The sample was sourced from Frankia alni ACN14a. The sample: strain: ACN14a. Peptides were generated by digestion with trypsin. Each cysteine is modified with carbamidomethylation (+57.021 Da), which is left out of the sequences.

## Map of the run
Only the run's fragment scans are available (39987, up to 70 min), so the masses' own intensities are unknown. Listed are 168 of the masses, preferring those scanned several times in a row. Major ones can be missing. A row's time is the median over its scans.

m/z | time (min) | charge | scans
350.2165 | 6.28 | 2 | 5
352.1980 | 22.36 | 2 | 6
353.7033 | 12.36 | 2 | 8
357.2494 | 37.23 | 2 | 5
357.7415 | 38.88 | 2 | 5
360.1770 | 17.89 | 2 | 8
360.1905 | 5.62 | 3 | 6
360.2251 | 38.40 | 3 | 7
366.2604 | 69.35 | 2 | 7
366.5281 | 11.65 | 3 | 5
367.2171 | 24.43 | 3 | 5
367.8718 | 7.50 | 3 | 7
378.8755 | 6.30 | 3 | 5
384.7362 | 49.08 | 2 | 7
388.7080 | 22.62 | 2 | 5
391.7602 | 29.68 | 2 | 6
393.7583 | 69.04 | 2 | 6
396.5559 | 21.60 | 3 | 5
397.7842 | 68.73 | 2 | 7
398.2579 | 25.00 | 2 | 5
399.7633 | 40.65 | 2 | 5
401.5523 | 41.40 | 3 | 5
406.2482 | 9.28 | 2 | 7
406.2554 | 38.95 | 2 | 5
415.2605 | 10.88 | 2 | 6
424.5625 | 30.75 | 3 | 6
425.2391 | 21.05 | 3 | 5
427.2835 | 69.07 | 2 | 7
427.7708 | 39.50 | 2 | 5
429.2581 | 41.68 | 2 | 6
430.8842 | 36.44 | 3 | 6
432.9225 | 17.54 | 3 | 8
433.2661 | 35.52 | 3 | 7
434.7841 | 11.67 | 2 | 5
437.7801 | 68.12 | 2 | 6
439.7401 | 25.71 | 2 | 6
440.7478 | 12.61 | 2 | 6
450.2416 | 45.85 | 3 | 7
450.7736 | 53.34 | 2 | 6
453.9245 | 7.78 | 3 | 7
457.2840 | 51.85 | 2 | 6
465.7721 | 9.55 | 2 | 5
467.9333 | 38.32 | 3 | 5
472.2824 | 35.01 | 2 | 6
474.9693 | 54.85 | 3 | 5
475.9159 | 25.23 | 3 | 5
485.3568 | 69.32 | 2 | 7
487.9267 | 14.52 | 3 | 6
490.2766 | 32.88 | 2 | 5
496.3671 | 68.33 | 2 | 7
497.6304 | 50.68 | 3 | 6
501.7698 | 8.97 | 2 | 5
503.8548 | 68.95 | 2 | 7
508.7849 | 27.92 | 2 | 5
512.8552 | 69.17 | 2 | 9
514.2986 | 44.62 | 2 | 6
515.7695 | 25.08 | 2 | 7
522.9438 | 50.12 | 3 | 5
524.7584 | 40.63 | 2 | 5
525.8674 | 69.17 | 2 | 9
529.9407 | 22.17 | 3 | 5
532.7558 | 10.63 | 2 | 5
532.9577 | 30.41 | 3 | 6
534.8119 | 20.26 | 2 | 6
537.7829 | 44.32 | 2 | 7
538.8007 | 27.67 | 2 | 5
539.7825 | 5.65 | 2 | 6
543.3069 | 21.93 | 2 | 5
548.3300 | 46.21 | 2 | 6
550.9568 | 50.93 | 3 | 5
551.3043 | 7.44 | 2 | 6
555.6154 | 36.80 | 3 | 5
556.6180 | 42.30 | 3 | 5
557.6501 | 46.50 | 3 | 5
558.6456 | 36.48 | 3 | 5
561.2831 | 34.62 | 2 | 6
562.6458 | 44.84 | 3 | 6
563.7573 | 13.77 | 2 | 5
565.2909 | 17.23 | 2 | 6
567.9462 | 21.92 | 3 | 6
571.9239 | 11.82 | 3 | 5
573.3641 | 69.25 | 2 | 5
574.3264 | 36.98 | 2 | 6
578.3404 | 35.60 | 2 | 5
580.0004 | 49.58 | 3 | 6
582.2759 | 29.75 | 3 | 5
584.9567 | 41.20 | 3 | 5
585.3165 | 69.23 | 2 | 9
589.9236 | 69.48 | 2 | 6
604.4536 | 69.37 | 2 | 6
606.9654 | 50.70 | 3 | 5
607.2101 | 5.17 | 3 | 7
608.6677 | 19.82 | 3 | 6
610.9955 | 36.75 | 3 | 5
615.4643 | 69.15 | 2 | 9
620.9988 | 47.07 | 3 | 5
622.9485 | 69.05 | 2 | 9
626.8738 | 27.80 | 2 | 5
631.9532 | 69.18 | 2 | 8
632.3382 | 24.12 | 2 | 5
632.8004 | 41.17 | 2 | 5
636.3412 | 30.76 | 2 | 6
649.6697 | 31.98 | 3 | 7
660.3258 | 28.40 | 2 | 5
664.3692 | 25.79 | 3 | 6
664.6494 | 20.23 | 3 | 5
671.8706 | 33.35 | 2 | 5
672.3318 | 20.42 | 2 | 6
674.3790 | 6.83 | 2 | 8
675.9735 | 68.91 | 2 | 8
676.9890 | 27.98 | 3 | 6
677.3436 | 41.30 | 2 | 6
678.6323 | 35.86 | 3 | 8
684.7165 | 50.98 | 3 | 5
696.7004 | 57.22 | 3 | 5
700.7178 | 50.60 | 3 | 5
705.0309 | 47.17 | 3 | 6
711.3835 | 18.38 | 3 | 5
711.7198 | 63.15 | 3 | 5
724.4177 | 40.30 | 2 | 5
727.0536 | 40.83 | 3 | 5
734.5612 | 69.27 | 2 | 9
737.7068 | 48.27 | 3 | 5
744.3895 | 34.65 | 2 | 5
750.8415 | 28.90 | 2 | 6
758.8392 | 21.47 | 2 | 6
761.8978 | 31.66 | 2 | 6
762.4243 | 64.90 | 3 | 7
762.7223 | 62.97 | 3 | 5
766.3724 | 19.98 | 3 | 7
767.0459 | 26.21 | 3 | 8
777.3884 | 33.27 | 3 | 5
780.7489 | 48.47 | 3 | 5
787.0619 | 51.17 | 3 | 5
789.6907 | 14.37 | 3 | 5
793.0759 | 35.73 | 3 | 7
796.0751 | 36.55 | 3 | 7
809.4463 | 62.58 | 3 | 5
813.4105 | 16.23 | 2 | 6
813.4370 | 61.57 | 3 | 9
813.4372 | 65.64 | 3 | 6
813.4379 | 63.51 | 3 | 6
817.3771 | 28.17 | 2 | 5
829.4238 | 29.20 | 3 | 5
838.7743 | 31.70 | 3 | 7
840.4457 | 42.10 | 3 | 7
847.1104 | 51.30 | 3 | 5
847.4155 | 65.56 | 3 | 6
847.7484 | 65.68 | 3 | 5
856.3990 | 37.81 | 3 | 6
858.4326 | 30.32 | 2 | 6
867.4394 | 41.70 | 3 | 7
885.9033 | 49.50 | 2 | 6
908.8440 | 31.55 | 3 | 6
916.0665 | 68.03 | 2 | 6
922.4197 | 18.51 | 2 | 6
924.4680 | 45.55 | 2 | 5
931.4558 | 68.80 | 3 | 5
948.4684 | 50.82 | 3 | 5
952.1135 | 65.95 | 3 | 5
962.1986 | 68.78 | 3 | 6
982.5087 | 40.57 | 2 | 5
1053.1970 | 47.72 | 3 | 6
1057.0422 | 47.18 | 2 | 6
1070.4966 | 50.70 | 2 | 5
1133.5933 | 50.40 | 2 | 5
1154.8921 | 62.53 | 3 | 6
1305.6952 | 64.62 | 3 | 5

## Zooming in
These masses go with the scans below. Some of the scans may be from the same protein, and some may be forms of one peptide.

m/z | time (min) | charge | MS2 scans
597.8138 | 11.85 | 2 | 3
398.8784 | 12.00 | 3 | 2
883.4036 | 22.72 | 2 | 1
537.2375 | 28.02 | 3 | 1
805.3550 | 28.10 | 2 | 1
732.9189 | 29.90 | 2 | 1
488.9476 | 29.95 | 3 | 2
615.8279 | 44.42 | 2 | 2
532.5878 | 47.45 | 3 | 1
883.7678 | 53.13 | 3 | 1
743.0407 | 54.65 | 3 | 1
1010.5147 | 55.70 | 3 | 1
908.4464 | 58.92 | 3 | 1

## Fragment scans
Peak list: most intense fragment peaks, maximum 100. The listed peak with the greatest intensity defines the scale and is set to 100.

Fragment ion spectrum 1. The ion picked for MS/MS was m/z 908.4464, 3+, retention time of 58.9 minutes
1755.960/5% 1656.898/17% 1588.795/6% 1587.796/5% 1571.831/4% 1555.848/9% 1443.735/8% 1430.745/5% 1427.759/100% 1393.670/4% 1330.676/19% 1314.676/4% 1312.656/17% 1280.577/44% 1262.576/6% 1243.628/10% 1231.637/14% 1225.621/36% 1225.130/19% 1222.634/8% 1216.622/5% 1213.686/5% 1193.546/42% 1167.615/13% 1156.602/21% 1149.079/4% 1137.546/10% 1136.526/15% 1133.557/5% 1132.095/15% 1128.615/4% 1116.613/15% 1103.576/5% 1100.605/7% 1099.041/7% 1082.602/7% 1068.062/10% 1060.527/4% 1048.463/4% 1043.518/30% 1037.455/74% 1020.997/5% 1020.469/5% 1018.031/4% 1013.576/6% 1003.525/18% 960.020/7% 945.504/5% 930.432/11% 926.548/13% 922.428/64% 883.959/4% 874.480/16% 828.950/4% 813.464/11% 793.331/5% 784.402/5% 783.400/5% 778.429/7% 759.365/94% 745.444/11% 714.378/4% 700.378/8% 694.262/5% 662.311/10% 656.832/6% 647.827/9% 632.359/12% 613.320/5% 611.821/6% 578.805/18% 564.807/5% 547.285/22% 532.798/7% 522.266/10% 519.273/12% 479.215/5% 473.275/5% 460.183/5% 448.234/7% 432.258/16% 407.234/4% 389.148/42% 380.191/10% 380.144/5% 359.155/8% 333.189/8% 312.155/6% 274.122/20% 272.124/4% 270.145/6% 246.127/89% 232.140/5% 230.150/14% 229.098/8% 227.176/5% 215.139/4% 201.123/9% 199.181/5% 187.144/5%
Ranking: {"DDPGLRFELLSSLSGVDYPDDVTGR": 0.99}
Ion assignments:
int LL-CO	199.18
int LS	201.12
int LL	227.18
y2	232.14
int GVD	272.12
y3	333.19
int SGVD	359.16
y4	432.26
b9++	522.27
y5	547.29
b10++	578.81
b11-H2O++	613.32
b12-H2O++	656.83
y6	662.31
int PGLRFE	700.38
y7	759.37
y8	922.43
b8	930.43
y9	1037.46
b9	1043.52
y10	1136.53
b10	1156.60
y11	1193.55
b11-H2O	1225.62
b11	1243.63
y12-H2O	1262.58
y12	1280.58
b12-H2O	1312.66
b12	1330.68
y13	1393.67
b15	1587.80
b15 M+1	1588.80

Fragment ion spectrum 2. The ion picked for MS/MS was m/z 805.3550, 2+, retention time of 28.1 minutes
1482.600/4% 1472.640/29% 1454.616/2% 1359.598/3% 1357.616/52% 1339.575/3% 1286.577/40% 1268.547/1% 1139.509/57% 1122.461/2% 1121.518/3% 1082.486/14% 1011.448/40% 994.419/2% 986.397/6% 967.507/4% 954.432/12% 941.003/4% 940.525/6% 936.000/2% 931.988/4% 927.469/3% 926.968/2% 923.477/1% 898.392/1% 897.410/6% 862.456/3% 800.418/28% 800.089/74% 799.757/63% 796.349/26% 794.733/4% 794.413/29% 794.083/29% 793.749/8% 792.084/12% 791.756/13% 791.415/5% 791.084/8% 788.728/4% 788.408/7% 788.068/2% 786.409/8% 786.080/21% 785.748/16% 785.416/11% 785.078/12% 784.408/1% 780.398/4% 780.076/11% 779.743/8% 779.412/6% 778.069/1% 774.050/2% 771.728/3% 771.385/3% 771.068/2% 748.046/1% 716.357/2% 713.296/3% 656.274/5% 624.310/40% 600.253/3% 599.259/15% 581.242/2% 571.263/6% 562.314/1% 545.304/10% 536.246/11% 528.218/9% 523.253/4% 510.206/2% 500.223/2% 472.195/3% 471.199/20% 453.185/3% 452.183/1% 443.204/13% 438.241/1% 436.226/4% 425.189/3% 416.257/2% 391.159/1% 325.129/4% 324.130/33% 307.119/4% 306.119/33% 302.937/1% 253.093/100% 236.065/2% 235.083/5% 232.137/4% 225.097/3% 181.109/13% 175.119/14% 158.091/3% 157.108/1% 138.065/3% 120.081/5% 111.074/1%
Ranking: {"HDAFGAGGTGDTSGFGR": 0.99}
Ion assignments:
F immonium	120.08
y1-H2O	157.11
y1-NH3	158.09
y1	175.12
a2	225.10
y2	232.14
b2-H2O	235.08
b2	253.09
b3-H2O	306.12
b3	324.13
int DAFG	391.16
y4	436.23
a4	443.20
b4-H2O	453.19
b4	471.20
a5	500.22
b5-H2O	510.21
b5	528.22
a6	571.26
b6-H2O	581.24
b6	599.26
y6	624.31
b7	656.27
b8	713.30
y8	796.35
y9	897.41
y10	954.43
b11	986.40
y11-NH3	994.42
y11	1011.45
y12	1082.49
y13	1139.51
y14	1286.58
y15	1357.62
y16-H2O	1454.62
y16	1472.64

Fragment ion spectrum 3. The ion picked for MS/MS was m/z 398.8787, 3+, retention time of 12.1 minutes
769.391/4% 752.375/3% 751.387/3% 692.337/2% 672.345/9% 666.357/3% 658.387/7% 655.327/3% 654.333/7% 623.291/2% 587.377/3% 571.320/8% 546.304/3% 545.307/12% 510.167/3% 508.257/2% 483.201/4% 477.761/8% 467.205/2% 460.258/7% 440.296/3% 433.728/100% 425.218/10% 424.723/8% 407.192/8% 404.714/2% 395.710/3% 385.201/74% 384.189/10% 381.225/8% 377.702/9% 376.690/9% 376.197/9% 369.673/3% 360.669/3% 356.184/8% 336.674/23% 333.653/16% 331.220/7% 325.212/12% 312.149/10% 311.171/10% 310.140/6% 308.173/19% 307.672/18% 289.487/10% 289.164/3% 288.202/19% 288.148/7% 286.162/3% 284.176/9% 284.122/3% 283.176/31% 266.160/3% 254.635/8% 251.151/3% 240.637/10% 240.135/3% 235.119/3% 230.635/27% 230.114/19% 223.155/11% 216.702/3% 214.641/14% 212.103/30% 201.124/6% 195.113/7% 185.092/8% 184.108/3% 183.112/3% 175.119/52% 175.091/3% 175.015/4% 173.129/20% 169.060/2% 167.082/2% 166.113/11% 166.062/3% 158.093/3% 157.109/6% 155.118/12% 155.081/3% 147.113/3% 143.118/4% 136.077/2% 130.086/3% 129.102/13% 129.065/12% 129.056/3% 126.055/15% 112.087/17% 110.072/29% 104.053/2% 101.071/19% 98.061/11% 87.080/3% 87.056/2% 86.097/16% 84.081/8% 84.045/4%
Ranking: {"GATVPPPDERR": 0.99}
Ion assignments:
E-H2O immonium	84.05
a2	101.07
R-NH3 immonium	112.09
b2	129.07
y1-H2O	157.11
y1-NH3	158.09
y2++	166.11
int TV-CO	173.13
y1	175.12
int TV-H2O	183.11
int PP	195.11
int TV	201.12
b3-H2O	212.10
b3	230.11
y3++	230.64
y4++	288.15
int PPD	310.14
b4-H2O	311.17
y2	331.22
y5++	336.67
y6-H2O++	376.20
y6-NH3++	376.69
y6++	385.20
int PPPD	407.19
y7-H2O++	424.72
y7-NH3++	425.22
y7++	433.73
y3	460.26
y5-H2O	654.33
y5	672.35
int PPPDER	692.34
y6-H2O	751.39
y6-NH3	752.38
y6	769.39

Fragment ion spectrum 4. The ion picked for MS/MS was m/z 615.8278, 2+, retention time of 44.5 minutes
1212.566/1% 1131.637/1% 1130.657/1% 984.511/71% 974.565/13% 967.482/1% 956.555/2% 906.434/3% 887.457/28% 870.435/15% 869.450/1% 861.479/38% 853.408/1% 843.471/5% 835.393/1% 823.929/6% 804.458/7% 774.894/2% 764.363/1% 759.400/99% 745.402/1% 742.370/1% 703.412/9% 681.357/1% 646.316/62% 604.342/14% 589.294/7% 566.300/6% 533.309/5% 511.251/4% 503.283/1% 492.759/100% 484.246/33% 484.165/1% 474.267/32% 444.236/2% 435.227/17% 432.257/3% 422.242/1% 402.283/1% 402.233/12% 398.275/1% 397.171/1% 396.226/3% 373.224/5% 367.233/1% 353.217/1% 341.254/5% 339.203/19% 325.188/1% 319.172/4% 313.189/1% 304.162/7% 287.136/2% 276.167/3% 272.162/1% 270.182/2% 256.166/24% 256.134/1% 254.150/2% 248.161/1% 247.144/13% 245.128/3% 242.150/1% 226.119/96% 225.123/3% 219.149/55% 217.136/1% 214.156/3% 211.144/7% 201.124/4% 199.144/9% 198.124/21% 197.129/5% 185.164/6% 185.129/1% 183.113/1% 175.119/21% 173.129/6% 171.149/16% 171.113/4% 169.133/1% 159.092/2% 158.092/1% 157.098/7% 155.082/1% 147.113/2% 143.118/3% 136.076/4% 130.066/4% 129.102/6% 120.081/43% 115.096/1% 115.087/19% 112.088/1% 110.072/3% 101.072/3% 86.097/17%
Ranking: {"VFPQLGDAVER": 0.99}
Ion assignments:
L/I immonium	86.10
Q immonium	101.07
R-NH3 immonium	112.09
F immonium	120.08
int LG-CO	143.12
y1-NH3	158.09
int LG	171.11
y1	175.12
int PQ-CO	198.12
int QL-CO	214.16
int FP-CO	217.14
a2	219.15
int PQ	226.12
int QL	242.15
int FP	245.13
b2	247.14
y2-NH3	287.14
y2	304.16
int PQL	339.20
int PQLG	396.23
y8-H2O++	435.23
y8++	444.24
y4	474.27
y9-NH3++	484.25
y9++	492.76
int PQLGD	511.25
y5	589.29
y6	646.32
y7-NH3	742.37
y7	759.40
y8-H2O	869.45
y8-NH3	870.44
y8	887.46
y9-NH3	967.48
y9	984.51

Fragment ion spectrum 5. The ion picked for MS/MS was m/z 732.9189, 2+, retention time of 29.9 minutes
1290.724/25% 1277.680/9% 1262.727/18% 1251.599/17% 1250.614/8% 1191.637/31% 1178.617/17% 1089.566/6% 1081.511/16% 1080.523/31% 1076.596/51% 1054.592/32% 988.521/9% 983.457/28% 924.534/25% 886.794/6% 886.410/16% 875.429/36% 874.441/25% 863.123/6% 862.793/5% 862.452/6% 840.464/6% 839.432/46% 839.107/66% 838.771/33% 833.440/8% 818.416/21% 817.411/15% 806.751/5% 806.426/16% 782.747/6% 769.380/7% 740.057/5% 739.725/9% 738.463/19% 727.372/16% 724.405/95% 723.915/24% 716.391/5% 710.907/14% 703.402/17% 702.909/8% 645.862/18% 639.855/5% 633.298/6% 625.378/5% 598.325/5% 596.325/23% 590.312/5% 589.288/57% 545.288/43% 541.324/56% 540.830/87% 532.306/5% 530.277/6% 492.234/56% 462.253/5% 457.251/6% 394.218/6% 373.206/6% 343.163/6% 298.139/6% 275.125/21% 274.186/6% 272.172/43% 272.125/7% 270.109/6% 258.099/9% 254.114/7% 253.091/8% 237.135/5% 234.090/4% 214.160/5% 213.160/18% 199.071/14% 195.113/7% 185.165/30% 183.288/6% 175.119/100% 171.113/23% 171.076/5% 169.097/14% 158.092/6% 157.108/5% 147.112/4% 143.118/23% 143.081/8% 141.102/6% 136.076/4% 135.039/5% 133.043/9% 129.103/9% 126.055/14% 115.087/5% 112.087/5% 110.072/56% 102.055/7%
Ranking: {"AVVDRGELTLHVR": 0.99}
Ion assignments:
E immonium	102.06
H immonium	110.07
R-NH3 immonium	112.09
a2	143.12
y1-H2O	157.11
y1-NH3	158.09
b2	171.11
y1	175.12
y2	274.19
y3-NH3	394.22
b9-H2O++	462.25
y9-NH3++	532.31
b11++	596.33
b6	598.33
y5	625.38
b12++	645.86
precursor-H2O++	723.92
precursor-NH3++	724.41
b7	727.37
y6	738.46
b8	840.46
y8	924.53
b10	1054.59
y10-NH3	1178.62
b11	1191.64
a12	1262.73
y11-NH3	1277.68
b12	1290.72

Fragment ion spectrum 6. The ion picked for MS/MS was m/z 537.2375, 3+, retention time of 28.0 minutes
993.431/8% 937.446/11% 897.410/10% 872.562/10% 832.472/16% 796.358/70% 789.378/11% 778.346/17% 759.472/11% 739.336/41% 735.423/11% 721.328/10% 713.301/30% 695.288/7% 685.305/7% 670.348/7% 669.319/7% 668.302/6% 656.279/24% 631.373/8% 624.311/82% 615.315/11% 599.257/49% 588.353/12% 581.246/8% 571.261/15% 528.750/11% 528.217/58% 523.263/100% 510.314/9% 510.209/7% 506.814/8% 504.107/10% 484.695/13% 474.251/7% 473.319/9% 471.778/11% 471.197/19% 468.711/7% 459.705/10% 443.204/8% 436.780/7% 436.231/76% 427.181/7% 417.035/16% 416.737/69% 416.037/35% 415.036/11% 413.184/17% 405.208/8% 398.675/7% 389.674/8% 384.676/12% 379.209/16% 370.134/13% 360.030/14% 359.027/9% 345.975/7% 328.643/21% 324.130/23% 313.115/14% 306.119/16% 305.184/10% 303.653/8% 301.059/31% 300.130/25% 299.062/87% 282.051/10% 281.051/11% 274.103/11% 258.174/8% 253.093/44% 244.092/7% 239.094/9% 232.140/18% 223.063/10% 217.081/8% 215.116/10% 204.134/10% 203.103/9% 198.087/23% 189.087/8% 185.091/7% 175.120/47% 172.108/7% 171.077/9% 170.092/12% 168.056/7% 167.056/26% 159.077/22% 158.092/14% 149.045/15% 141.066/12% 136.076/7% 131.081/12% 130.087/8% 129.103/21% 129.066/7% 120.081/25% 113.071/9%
Same neutral mass as scan 2, at another charge and at about the same time. Recurring here: that scan's b7, b8, y1, y2, y4, y6, y8 and y9.
Ranking: {"HDAFGAGGTGDTSGFGR": 0.99}
Ion assignments:
F immonium	120.08
int GA	129.07
int GT-CO	131.08
int GT-H2O	141.07
y1-NH3	158.09
int GT	159.08
int TS-H2O	171.08
y1	175.12
int TS	189.09
y2-NH3	215.12
int DT	217.08
y2	232.14
b2	253.09
int TGD	274.10
b6++	300.13
y6-H2O++	303.65
b3-H2O	306.12
b3	324.13
b7++	328.64
y3	379.21
y8-H2O++	389.67
b10-H2O++	427.18
y4	436.23
a4	443.20
y10-H2O++	468.71
b4	471.20
b11-H2O++	484.70
b5-H2O	510.21
y5	523.26
b5	528.22
a6	571.26
b6-H2O	581.25
b6	599.26
y6	624.31
b7	656.28
a8	685.31
b8-H2O	695.29
b8	713.30
y7-H2O	721.33
y7	739.34
y8-H2O	778.35
y8	796.36
y9	897.41
y11-H2O	993.43
Probable co-eluting peptide: TTLKNVLTGK (2+, m/z 537.83): b2 203.10, y2 204.13, y3 305.18, y6 631.37, y7 759.47, y8 872.56

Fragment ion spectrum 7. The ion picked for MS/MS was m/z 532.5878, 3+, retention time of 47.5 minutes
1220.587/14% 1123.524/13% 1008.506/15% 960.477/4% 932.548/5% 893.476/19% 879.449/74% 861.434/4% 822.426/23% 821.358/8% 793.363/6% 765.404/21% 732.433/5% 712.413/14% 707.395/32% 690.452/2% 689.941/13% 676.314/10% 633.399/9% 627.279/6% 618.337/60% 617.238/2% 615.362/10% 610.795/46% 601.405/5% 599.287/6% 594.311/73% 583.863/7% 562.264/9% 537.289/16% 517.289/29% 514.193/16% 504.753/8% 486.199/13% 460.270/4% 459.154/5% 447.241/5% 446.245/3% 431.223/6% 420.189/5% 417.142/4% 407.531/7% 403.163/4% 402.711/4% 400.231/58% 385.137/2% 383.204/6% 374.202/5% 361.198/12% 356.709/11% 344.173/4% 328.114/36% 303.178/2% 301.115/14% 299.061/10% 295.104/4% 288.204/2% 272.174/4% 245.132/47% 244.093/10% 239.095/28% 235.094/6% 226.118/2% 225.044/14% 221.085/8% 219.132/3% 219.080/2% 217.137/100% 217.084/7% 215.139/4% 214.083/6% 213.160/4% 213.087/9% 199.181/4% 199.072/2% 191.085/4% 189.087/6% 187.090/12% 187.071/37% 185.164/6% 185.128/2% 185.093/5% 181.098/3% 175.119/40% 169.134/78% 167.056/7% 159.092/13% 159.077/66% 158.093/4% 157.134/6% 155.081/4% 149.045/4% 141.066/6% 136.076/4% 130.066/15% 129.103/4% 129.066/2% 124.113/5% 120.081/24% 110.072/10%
Ranking: {"IMMPDDWIGHPQR": 0.99}
Ion assignments:
H immonium	110.07
y1-NH3	158.09
W immonium	159.09
y1	175.12
a2	217.14
b2	245.13
y2	303.18
int PDD	328.11
y3-NH3	383.20
y3	400.23
y10+++	407.53
int DDW	417.14
y7++	447.24
int MPDD	459.15
y8++	504.75
int PDDW	514.19
y4	537.29
y9++	562.26
y5	594.31
y10++	610.80
int PDDWI	627.28
y11++	676.31
y6	707.40
y7	893.48
y8	1008.51
y9	1123.52
y10	1220.59

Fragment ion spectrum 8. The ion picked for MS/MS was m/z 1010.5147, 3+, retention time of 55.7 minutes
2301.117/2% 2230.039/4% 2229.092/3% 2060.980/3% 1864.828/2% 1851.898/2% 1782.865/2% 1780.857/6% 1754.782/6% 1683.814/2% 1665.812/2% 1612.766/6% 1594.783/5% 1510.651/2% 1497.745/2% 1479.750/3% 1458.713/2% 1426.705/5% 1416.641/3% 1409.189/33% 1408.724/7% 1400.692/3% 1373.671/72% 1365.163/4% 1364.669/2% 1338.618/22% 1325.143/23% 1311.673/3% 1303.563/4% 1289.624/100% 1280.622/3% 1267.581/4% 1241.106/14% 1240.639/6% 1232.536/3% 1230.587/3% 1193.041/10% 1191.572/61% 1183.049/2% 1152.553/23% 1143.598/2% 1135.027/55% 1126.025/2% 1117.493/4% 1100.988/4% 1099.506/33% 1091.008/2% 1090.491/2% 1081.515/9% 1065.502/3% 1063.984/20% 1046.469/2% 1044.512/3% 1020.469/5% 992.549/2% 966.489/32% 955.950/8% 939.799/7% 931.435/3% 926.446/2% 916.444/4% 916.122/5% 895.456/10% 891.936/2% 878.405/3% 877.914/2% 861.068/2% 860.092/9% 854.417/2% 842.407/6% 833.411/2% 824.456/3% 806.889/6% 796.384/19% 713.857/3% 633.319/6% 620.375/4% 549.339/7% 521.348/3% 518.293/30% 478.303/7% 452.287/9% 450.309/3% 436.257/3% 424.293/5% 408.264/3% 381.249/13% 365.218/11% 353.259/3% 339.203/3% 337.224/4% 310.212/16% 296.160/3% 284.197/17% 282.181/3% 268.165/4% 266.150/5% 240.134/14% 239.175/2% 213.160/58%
Ranking: {"LVAPAPVLAASERPFGDADADAVYDTLER": 0.99}
Ion assignments:
b2	213.16
int APA	240.13
int PAP	266.15
int VAP	268.17
b3	284.20
int PVL	310.21
int VAPA	339.20
int PAPV	365.22
b4	381.25
a5	424.29
b5	452.29
int PAPVL	478.30
y4	518.29
a6	521.35
b6	549.34
y5	633.32
y6	796.38
y7	895.46
y27+++	939.80
y17++	955.95
y8	966.49
y18++	1020.47
y19++	1063.98
y9	1081.52
y20-H2O++	1090.49
y20++	1099.51
y21-H2O++	1126.03
y21++	1135.03
y10	1152.55
y22-NH3++	1183.05
y22++	1191.57
y23++	1241.11
y11	1267.58
y24-H2O++	1280.62
y24++	1289.62
y25++	1325.14
y12	1338.62
y26-H2O++	1364.67
y26-NH3++	1365.16
y26++	1373.67
y27++	1409.19
y28++	1458.71
y16	1754.78

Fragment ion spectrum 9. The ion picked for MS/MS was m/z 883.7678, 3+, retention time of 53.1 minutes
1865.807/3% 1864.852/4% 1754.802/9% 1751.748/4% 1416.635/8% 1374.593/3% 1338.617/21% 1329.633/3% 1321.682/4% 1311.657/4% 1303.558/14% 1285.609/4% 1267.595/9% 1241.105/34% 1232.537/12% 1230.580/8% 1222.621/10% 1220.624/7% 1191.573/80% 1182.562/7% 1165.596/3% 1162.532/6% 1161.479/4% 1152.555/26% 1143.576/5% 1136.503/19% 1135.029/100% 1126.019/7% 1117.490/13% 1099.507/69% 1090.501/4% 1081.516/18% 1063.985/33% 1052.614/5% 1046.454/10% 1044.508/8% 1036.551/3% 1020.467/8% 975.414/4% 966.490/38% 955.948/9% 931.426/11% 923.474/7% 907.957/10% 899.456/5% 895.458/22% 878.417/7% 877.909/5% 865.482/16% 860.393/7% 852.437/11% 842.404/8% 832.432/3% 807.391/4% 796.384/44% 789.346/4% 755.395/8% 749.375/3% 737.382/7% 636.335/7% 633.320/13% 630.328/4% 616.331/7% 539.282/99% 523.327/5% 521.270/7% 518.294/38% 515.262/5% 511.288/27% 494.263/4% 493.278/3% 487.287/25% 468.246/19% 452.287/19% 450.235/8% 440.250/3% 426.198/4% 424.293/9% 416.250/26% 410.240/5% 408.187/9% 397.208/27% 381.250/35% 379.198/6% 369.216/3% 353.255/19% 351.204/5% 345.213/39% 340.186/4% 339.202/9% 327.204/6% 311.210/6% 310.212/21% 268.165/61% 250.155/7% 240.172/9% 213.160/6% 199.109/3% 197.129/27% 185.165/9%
Against scan 8, the neutral mass is about 380.24 Da lighter. Recurring here: that scan's y12, y17++, y18++, y19++, y20++, y21++, y22++ and y23++.
Ranking: {"APVLAASERPFGDADADAVYDTLER": 0.99}
Ion assignments:
int VL-CO	185.17
int PV	197.13
int VL	213.16
a3	240.17
b3-H2O	250.16
b3	268.17
int PVL	310.21
a4	353.26
b4	381.25
a5	424.29
b5	452.29
y4	518.29
b6	523.33
y5	633.32
b15++	749.38
y6	796.38
b17++	842.40
y7-NH3	878.42
y7	895.46
y17++	955.95
y8	966.49
y18++	1020.47
y19++	1063.99
y9	1081.52
y20-H2O++	1090.50
y20++	1099.51
y21-H2O++	1126.02
y21++	1135.03
y10	1152.56
y22-H2O++	1182.56
y22++	1191.57
y23++	1241.11
b13	1311.66
y12	1338.62

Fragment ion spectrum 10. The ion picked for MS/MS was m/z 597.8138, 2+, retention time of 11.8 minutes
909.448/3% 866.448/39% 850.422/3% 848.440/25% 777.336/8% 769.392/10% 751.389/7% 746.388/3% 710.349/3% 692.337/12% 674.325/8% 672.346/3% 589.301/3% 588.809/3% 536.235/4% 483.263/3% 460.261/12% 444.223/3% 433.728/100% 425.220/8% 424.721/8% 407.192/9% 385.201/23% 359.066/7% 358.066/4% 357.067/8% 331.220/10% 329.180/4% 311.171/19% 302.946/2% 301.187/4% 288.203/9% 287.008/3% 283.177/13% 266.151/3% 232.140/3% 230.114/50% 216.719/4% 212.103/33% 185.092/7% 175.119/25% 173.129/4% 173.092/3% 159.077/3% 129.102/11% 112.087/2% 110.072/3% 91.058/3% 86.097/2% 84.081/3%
Same neutral mass as scan 3, in a different charge state and at about the same time. The peaks in common include that scan's b3, y1, y2, y3, y5, y6, y6++ and y7++.
Ranking: {"GATVPPPDERR": 0.99}
Ion assignments:
R-NH3 immonium	112.09
int AT	173.09
y1	175.12
b3-H2O	212.10
b3	230.11
a4	301.19
b4-H2O	311.17
b4	329.18
y2	331.22
y6++	385.20
int PPPD	407.19
y7-H2O++	424.72
y7-H2O++ M+1	425.22
y7++	433.73
y3	460.26
y8++	483.26
int PPPDE	536.24
precursor-H2O++	588.81
precursor-NH3++	589.30
y5	672.35
int PPPDER	692.34
y6-H2O	751.39
y6	769.39
y7-H2O	848.44
y7	866.45

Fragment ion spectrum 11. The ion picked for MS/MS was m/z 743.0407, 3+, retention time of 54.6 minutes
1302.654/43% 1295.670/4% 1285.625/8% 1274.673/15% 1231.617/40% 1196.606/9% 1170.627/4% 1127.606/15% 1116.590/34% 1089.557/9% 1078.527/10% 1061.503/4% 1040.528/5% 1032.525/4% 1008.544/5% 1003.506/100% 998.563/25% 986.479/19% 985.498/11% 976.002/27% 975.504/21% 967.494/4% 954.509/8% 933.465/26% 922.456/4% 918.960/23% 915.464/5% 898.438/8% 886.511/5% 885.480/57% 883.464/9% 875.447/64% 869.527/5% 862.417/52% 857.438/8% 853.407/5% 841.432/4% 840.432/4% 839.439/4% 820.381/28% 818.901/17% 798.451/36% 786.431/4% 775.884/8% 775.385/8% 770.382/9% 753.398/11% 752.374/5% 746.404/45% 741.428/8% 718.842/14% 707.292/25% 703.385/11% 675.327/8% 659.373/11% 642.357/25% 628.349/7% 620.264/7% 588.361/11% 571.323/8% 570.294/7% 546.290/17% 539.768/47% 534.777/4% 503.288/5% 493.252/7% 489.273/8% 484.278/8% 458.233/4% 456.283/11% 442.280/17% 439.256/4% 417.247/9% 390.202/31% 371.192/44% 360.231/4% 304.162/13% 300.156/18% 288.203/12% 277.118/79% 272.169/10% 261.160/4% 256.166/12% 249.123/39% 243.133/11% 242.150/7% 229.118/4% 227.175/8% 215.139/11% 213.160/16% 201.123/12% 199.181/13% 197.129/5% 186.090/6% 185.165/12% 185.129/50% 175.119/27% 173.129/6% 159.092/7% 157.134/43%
Ranking: {"FELLSSLSGVDYPDDVTGRR selected as M+1": 0.99}
Ion assignments:
y1	175.12
a2	249.12
b2	277.12
b3	390.20
y8++	458.23
b4	503.29
y9++	539.77
y5	588.36
y12++	675.33
y6	703.39
y13++	718.84
y14++	775.39
y14++ M+1	775.88
y15++	818.90
y16-H2O++	853.41
y16++	862.42
y8-NH3	898.44
y8	915.46
y17++	918.96
y18++	975.50
y18++ M+1	976.00
y9-NH3	1061.50
y9	1078.53

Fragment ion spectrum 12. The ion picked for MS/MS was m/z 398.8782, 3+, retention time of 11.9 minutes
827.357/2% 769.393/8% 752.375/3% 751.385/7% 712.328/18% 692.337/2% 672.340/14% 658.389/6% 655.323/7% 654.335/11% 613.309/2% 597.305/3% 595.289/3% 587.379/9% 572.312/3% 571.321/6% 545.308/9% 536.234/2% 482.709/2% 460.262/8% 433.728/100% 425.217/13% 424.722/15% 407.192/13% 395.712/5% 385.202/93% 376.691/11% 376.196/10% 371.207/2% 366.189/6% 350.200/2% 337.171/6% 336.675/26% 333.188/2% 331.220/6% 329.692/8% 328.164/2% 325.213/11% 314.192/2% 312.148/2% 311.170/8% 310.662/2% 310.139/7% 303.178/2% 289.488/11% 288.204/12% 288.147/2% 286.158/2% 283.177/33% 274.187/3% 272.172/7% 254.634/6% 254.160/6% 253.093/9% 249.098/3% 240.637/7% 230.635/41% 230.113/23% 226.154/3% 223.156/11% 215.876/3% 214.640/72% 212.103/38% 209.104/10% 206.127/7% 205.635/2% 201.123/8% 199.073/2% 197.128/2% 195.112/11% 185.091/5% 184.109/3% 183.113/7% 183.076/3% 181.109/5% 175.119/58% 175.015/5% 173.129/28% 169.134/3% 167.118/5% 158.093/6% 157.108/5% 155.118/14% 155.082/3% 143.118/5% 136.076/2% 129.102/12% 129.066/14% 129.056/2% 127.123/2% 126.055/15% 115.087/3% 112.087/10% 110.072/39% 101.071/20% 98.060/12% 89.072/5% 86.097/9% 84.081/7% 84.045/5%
The same neutral mass as scan 10, at another charge and at about the same time. Shared peaks include that scan's b3, y1, y2, y3, y5, y6, y6++ and y7++.
Ranking: {"GATVPPPDERR": 0.99}
Ion assignments:
E-H2O immonium	84.05
a2	101.07
R-NH3 immonium	112.09
b2	129.07
y1-H2O	157.11
y1-NH3	158.09
int PP-CO	167.12
int VP-CO	169.13
int TV-CO	173.13
y1	175.12
int TV-H2O	183.11
int PP	195.11
int VP	197.13
int TV	201.12
b3-H2O	212.10
b3	230.11
y3++	230.64
y4++	288.15
int PPD	310.14
b4-H2O	311.17
y2-NH3	314.19
y5-NH3++	328.16
y2	331.22
y5++	336.68
y6-H2O++	376.20
y6-NH3++	376.69
y6++	385.20
int PPPD	407.19
y7-H2O++	424.72
y7-NH3++	425.22
y7++	433.73
y3	460.26
int PPPDE	536.23
y5-H2O	654.34
y5-NH3	655.32
y5	672.34
int PPPDER	692.34
y6-H2O	751.39
y6-NH3	752.38
y6	769.39

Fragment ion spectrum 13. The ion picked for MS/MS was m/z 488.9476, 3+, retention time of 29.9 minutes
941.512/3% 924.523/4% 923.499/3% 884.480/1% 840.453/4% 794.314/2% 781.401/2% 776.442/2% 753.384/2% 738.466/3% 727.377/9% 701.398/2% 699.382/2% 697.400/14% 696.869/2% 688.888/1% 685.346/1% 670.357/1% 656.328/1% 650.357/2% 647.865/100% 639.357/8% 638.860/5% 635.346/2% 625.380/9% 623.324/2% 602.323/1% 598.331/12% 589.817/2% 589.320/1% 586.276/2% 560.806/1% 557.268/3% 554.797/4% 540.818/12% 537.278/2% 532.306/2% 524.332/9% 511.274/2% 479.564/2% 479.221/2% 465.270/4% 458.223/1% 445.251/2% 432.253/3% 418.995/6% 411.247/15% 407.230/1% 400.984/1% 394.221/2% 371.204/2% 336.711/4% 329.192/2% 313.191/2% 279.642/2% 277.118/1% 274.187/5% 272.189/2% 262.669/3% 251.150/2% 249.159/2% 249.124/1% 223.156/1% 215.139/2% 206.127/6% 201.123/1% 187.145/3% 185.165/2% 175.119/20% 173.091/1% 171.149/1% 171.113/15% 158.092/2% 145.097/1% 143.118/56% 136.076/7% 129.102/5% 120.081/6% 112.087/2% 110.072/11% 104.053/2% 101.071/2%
The same neutral mass as scan 5, in a different charge state and at about the same time. Shared peaks include scan 5's b6, b7, b8, y1, y2, y5, y6 and y8.
Ranking: {"AVVDRGELTLHVR": 0.99}
Ion assignments:
H immonium	110.07
R-NH3 immonium	112.09
a2	143.12
y1-NH3	158.09
b2	171.11
y1	175.12
int LT-CO	187.15
y3++	206.13
int LT	215.14
int LH-CO	223.16
int LH	251.15
y4++	262.67
y2	274.19
y5++	313.19
int VDR	371.20
y3-NH3	394.22
y3	411.25
y12+++	465.27
y4	524.33
y9-NH3++	532.31
y9++	540.82
y10-H2O++	589.32
y10-NH3++	589.82
b6	598.33
y5	625.38
y11-H2O++	638.86
y11-NH3++	639.36
y11++	647.87
y12-NH3++	688.89
y12++	697.40
a7	699.38
b7	727.38
y6	738.47
b8	840.45
b9-H2O	923.50
y8	924.52
b9	941.51
Probable co-eluting peptide: HHDPVVMIQAYR (3+, m/z 489.25): y4 537.28, b5 586.28, b6 685.35, y6 781.40

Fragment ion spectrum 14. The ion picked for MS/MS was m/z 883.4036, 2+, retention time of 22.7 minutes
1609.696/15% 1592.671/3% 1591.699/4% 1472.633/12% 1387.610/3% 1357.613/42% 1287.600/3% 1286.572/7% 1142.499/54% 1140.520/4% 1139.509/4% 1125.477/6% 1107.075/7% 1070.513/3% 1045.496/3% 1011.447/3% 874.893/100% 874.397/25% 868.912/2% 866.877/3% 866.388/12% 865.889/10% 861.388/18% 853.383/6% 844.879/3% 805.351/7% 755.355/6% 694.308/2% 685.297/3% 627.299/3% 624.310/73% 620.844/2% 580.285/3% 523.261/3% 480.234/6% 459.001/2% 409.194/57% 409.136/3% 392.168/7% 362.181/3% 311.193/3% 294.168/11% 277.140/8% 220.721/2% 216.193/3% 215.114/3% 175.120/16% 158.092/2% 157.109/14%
Against scan 2, this peptide measures about 156.10 Da heavier. The peaks in common include that scan's y1, y6, y11, y13, y14, y15 and y16. Shifted by that mass: that scan's b2 to 409.19 (b3 here), b3 to 480.23 (b4 here), b4 to 627.30 (b5 here), b6 to 755.36 (b7 here), b11 to 1142.50 (b12 here).
Ranking: {"RHDAFGAGGTGDTSGFGR": 0.99}
Ion assignments:
y1-H2O	157.11
y1-NH3	158.09
y1	175.12
y2-NH3	215.11
b2-NH3	277.14
b2	294.17
y3-NH3	362.18
b3-NH3	392.17
b3	409.19
b4	480.23
y5	523.26
y6	624.31
b5	627.30
b15-H2O++	685.30
b15++	694.31
b7	755.36
y17++	805.35
precursor-H2O++	874.40
precursor-NH3++	874.89
y11	1011.45
b12-NH3	1125.48
y13	1139.51
y13 M+1	1140.52
b12	1142.50
y14	1286.57
y15	1357.61
b15	1387.61
y16	1472.63
b17	1591.70
y17-NH3	1592.67
y17	1609.70

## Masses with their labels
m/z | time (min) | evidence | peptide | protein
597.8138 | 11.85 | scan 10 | GATVPPPDERR | nuoC
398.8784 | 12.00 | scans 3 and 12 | GATVPPPDERR | nuoC
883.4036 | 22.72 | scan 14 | RHDAFGAGGTGDTSGFGR | nuoC
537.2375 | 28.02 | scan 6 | HDAFGAGGTGDTSGFGR | nuoC
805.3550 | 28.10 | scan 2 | HDAFGAGGTGDTSGFGR | nuoC
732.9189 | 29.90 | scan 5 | AVVDRGELTLHVR | nuoC
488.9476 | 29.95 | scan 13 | AVVDRGELTLHVR | nuoC
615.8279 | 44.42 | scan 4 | VFPQLGDAVER | nuoC
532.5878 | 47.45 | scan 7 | IMMPDDWIGHPQR | nuoC
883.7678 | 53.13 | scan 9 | APVLAASERPFGDADADAVYDTLER | nuoC
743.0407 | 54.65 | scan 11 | FELLSSLSGVDYPDDVTGRR selected as M+1 | nuoC
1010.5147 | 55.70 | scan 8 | LVAPAPVLAASERPFGDADADAVYDTLER | nuoC
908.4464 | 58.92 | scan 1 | DDPGLRFELLSSLSGVDYPDDVTGR | nuoC

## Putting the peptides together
- Scans 1, 2, 3, 4, 5, 6, 7, 8, 9, 10, 11, 12, 13 and 14: 10 peptides of NADH-quinone oxidoreductase subunit C (nuoC, Q0RRW6). These scans cover residues 40-110, 123-148, 211-223 and 237-247 of its 250 residues.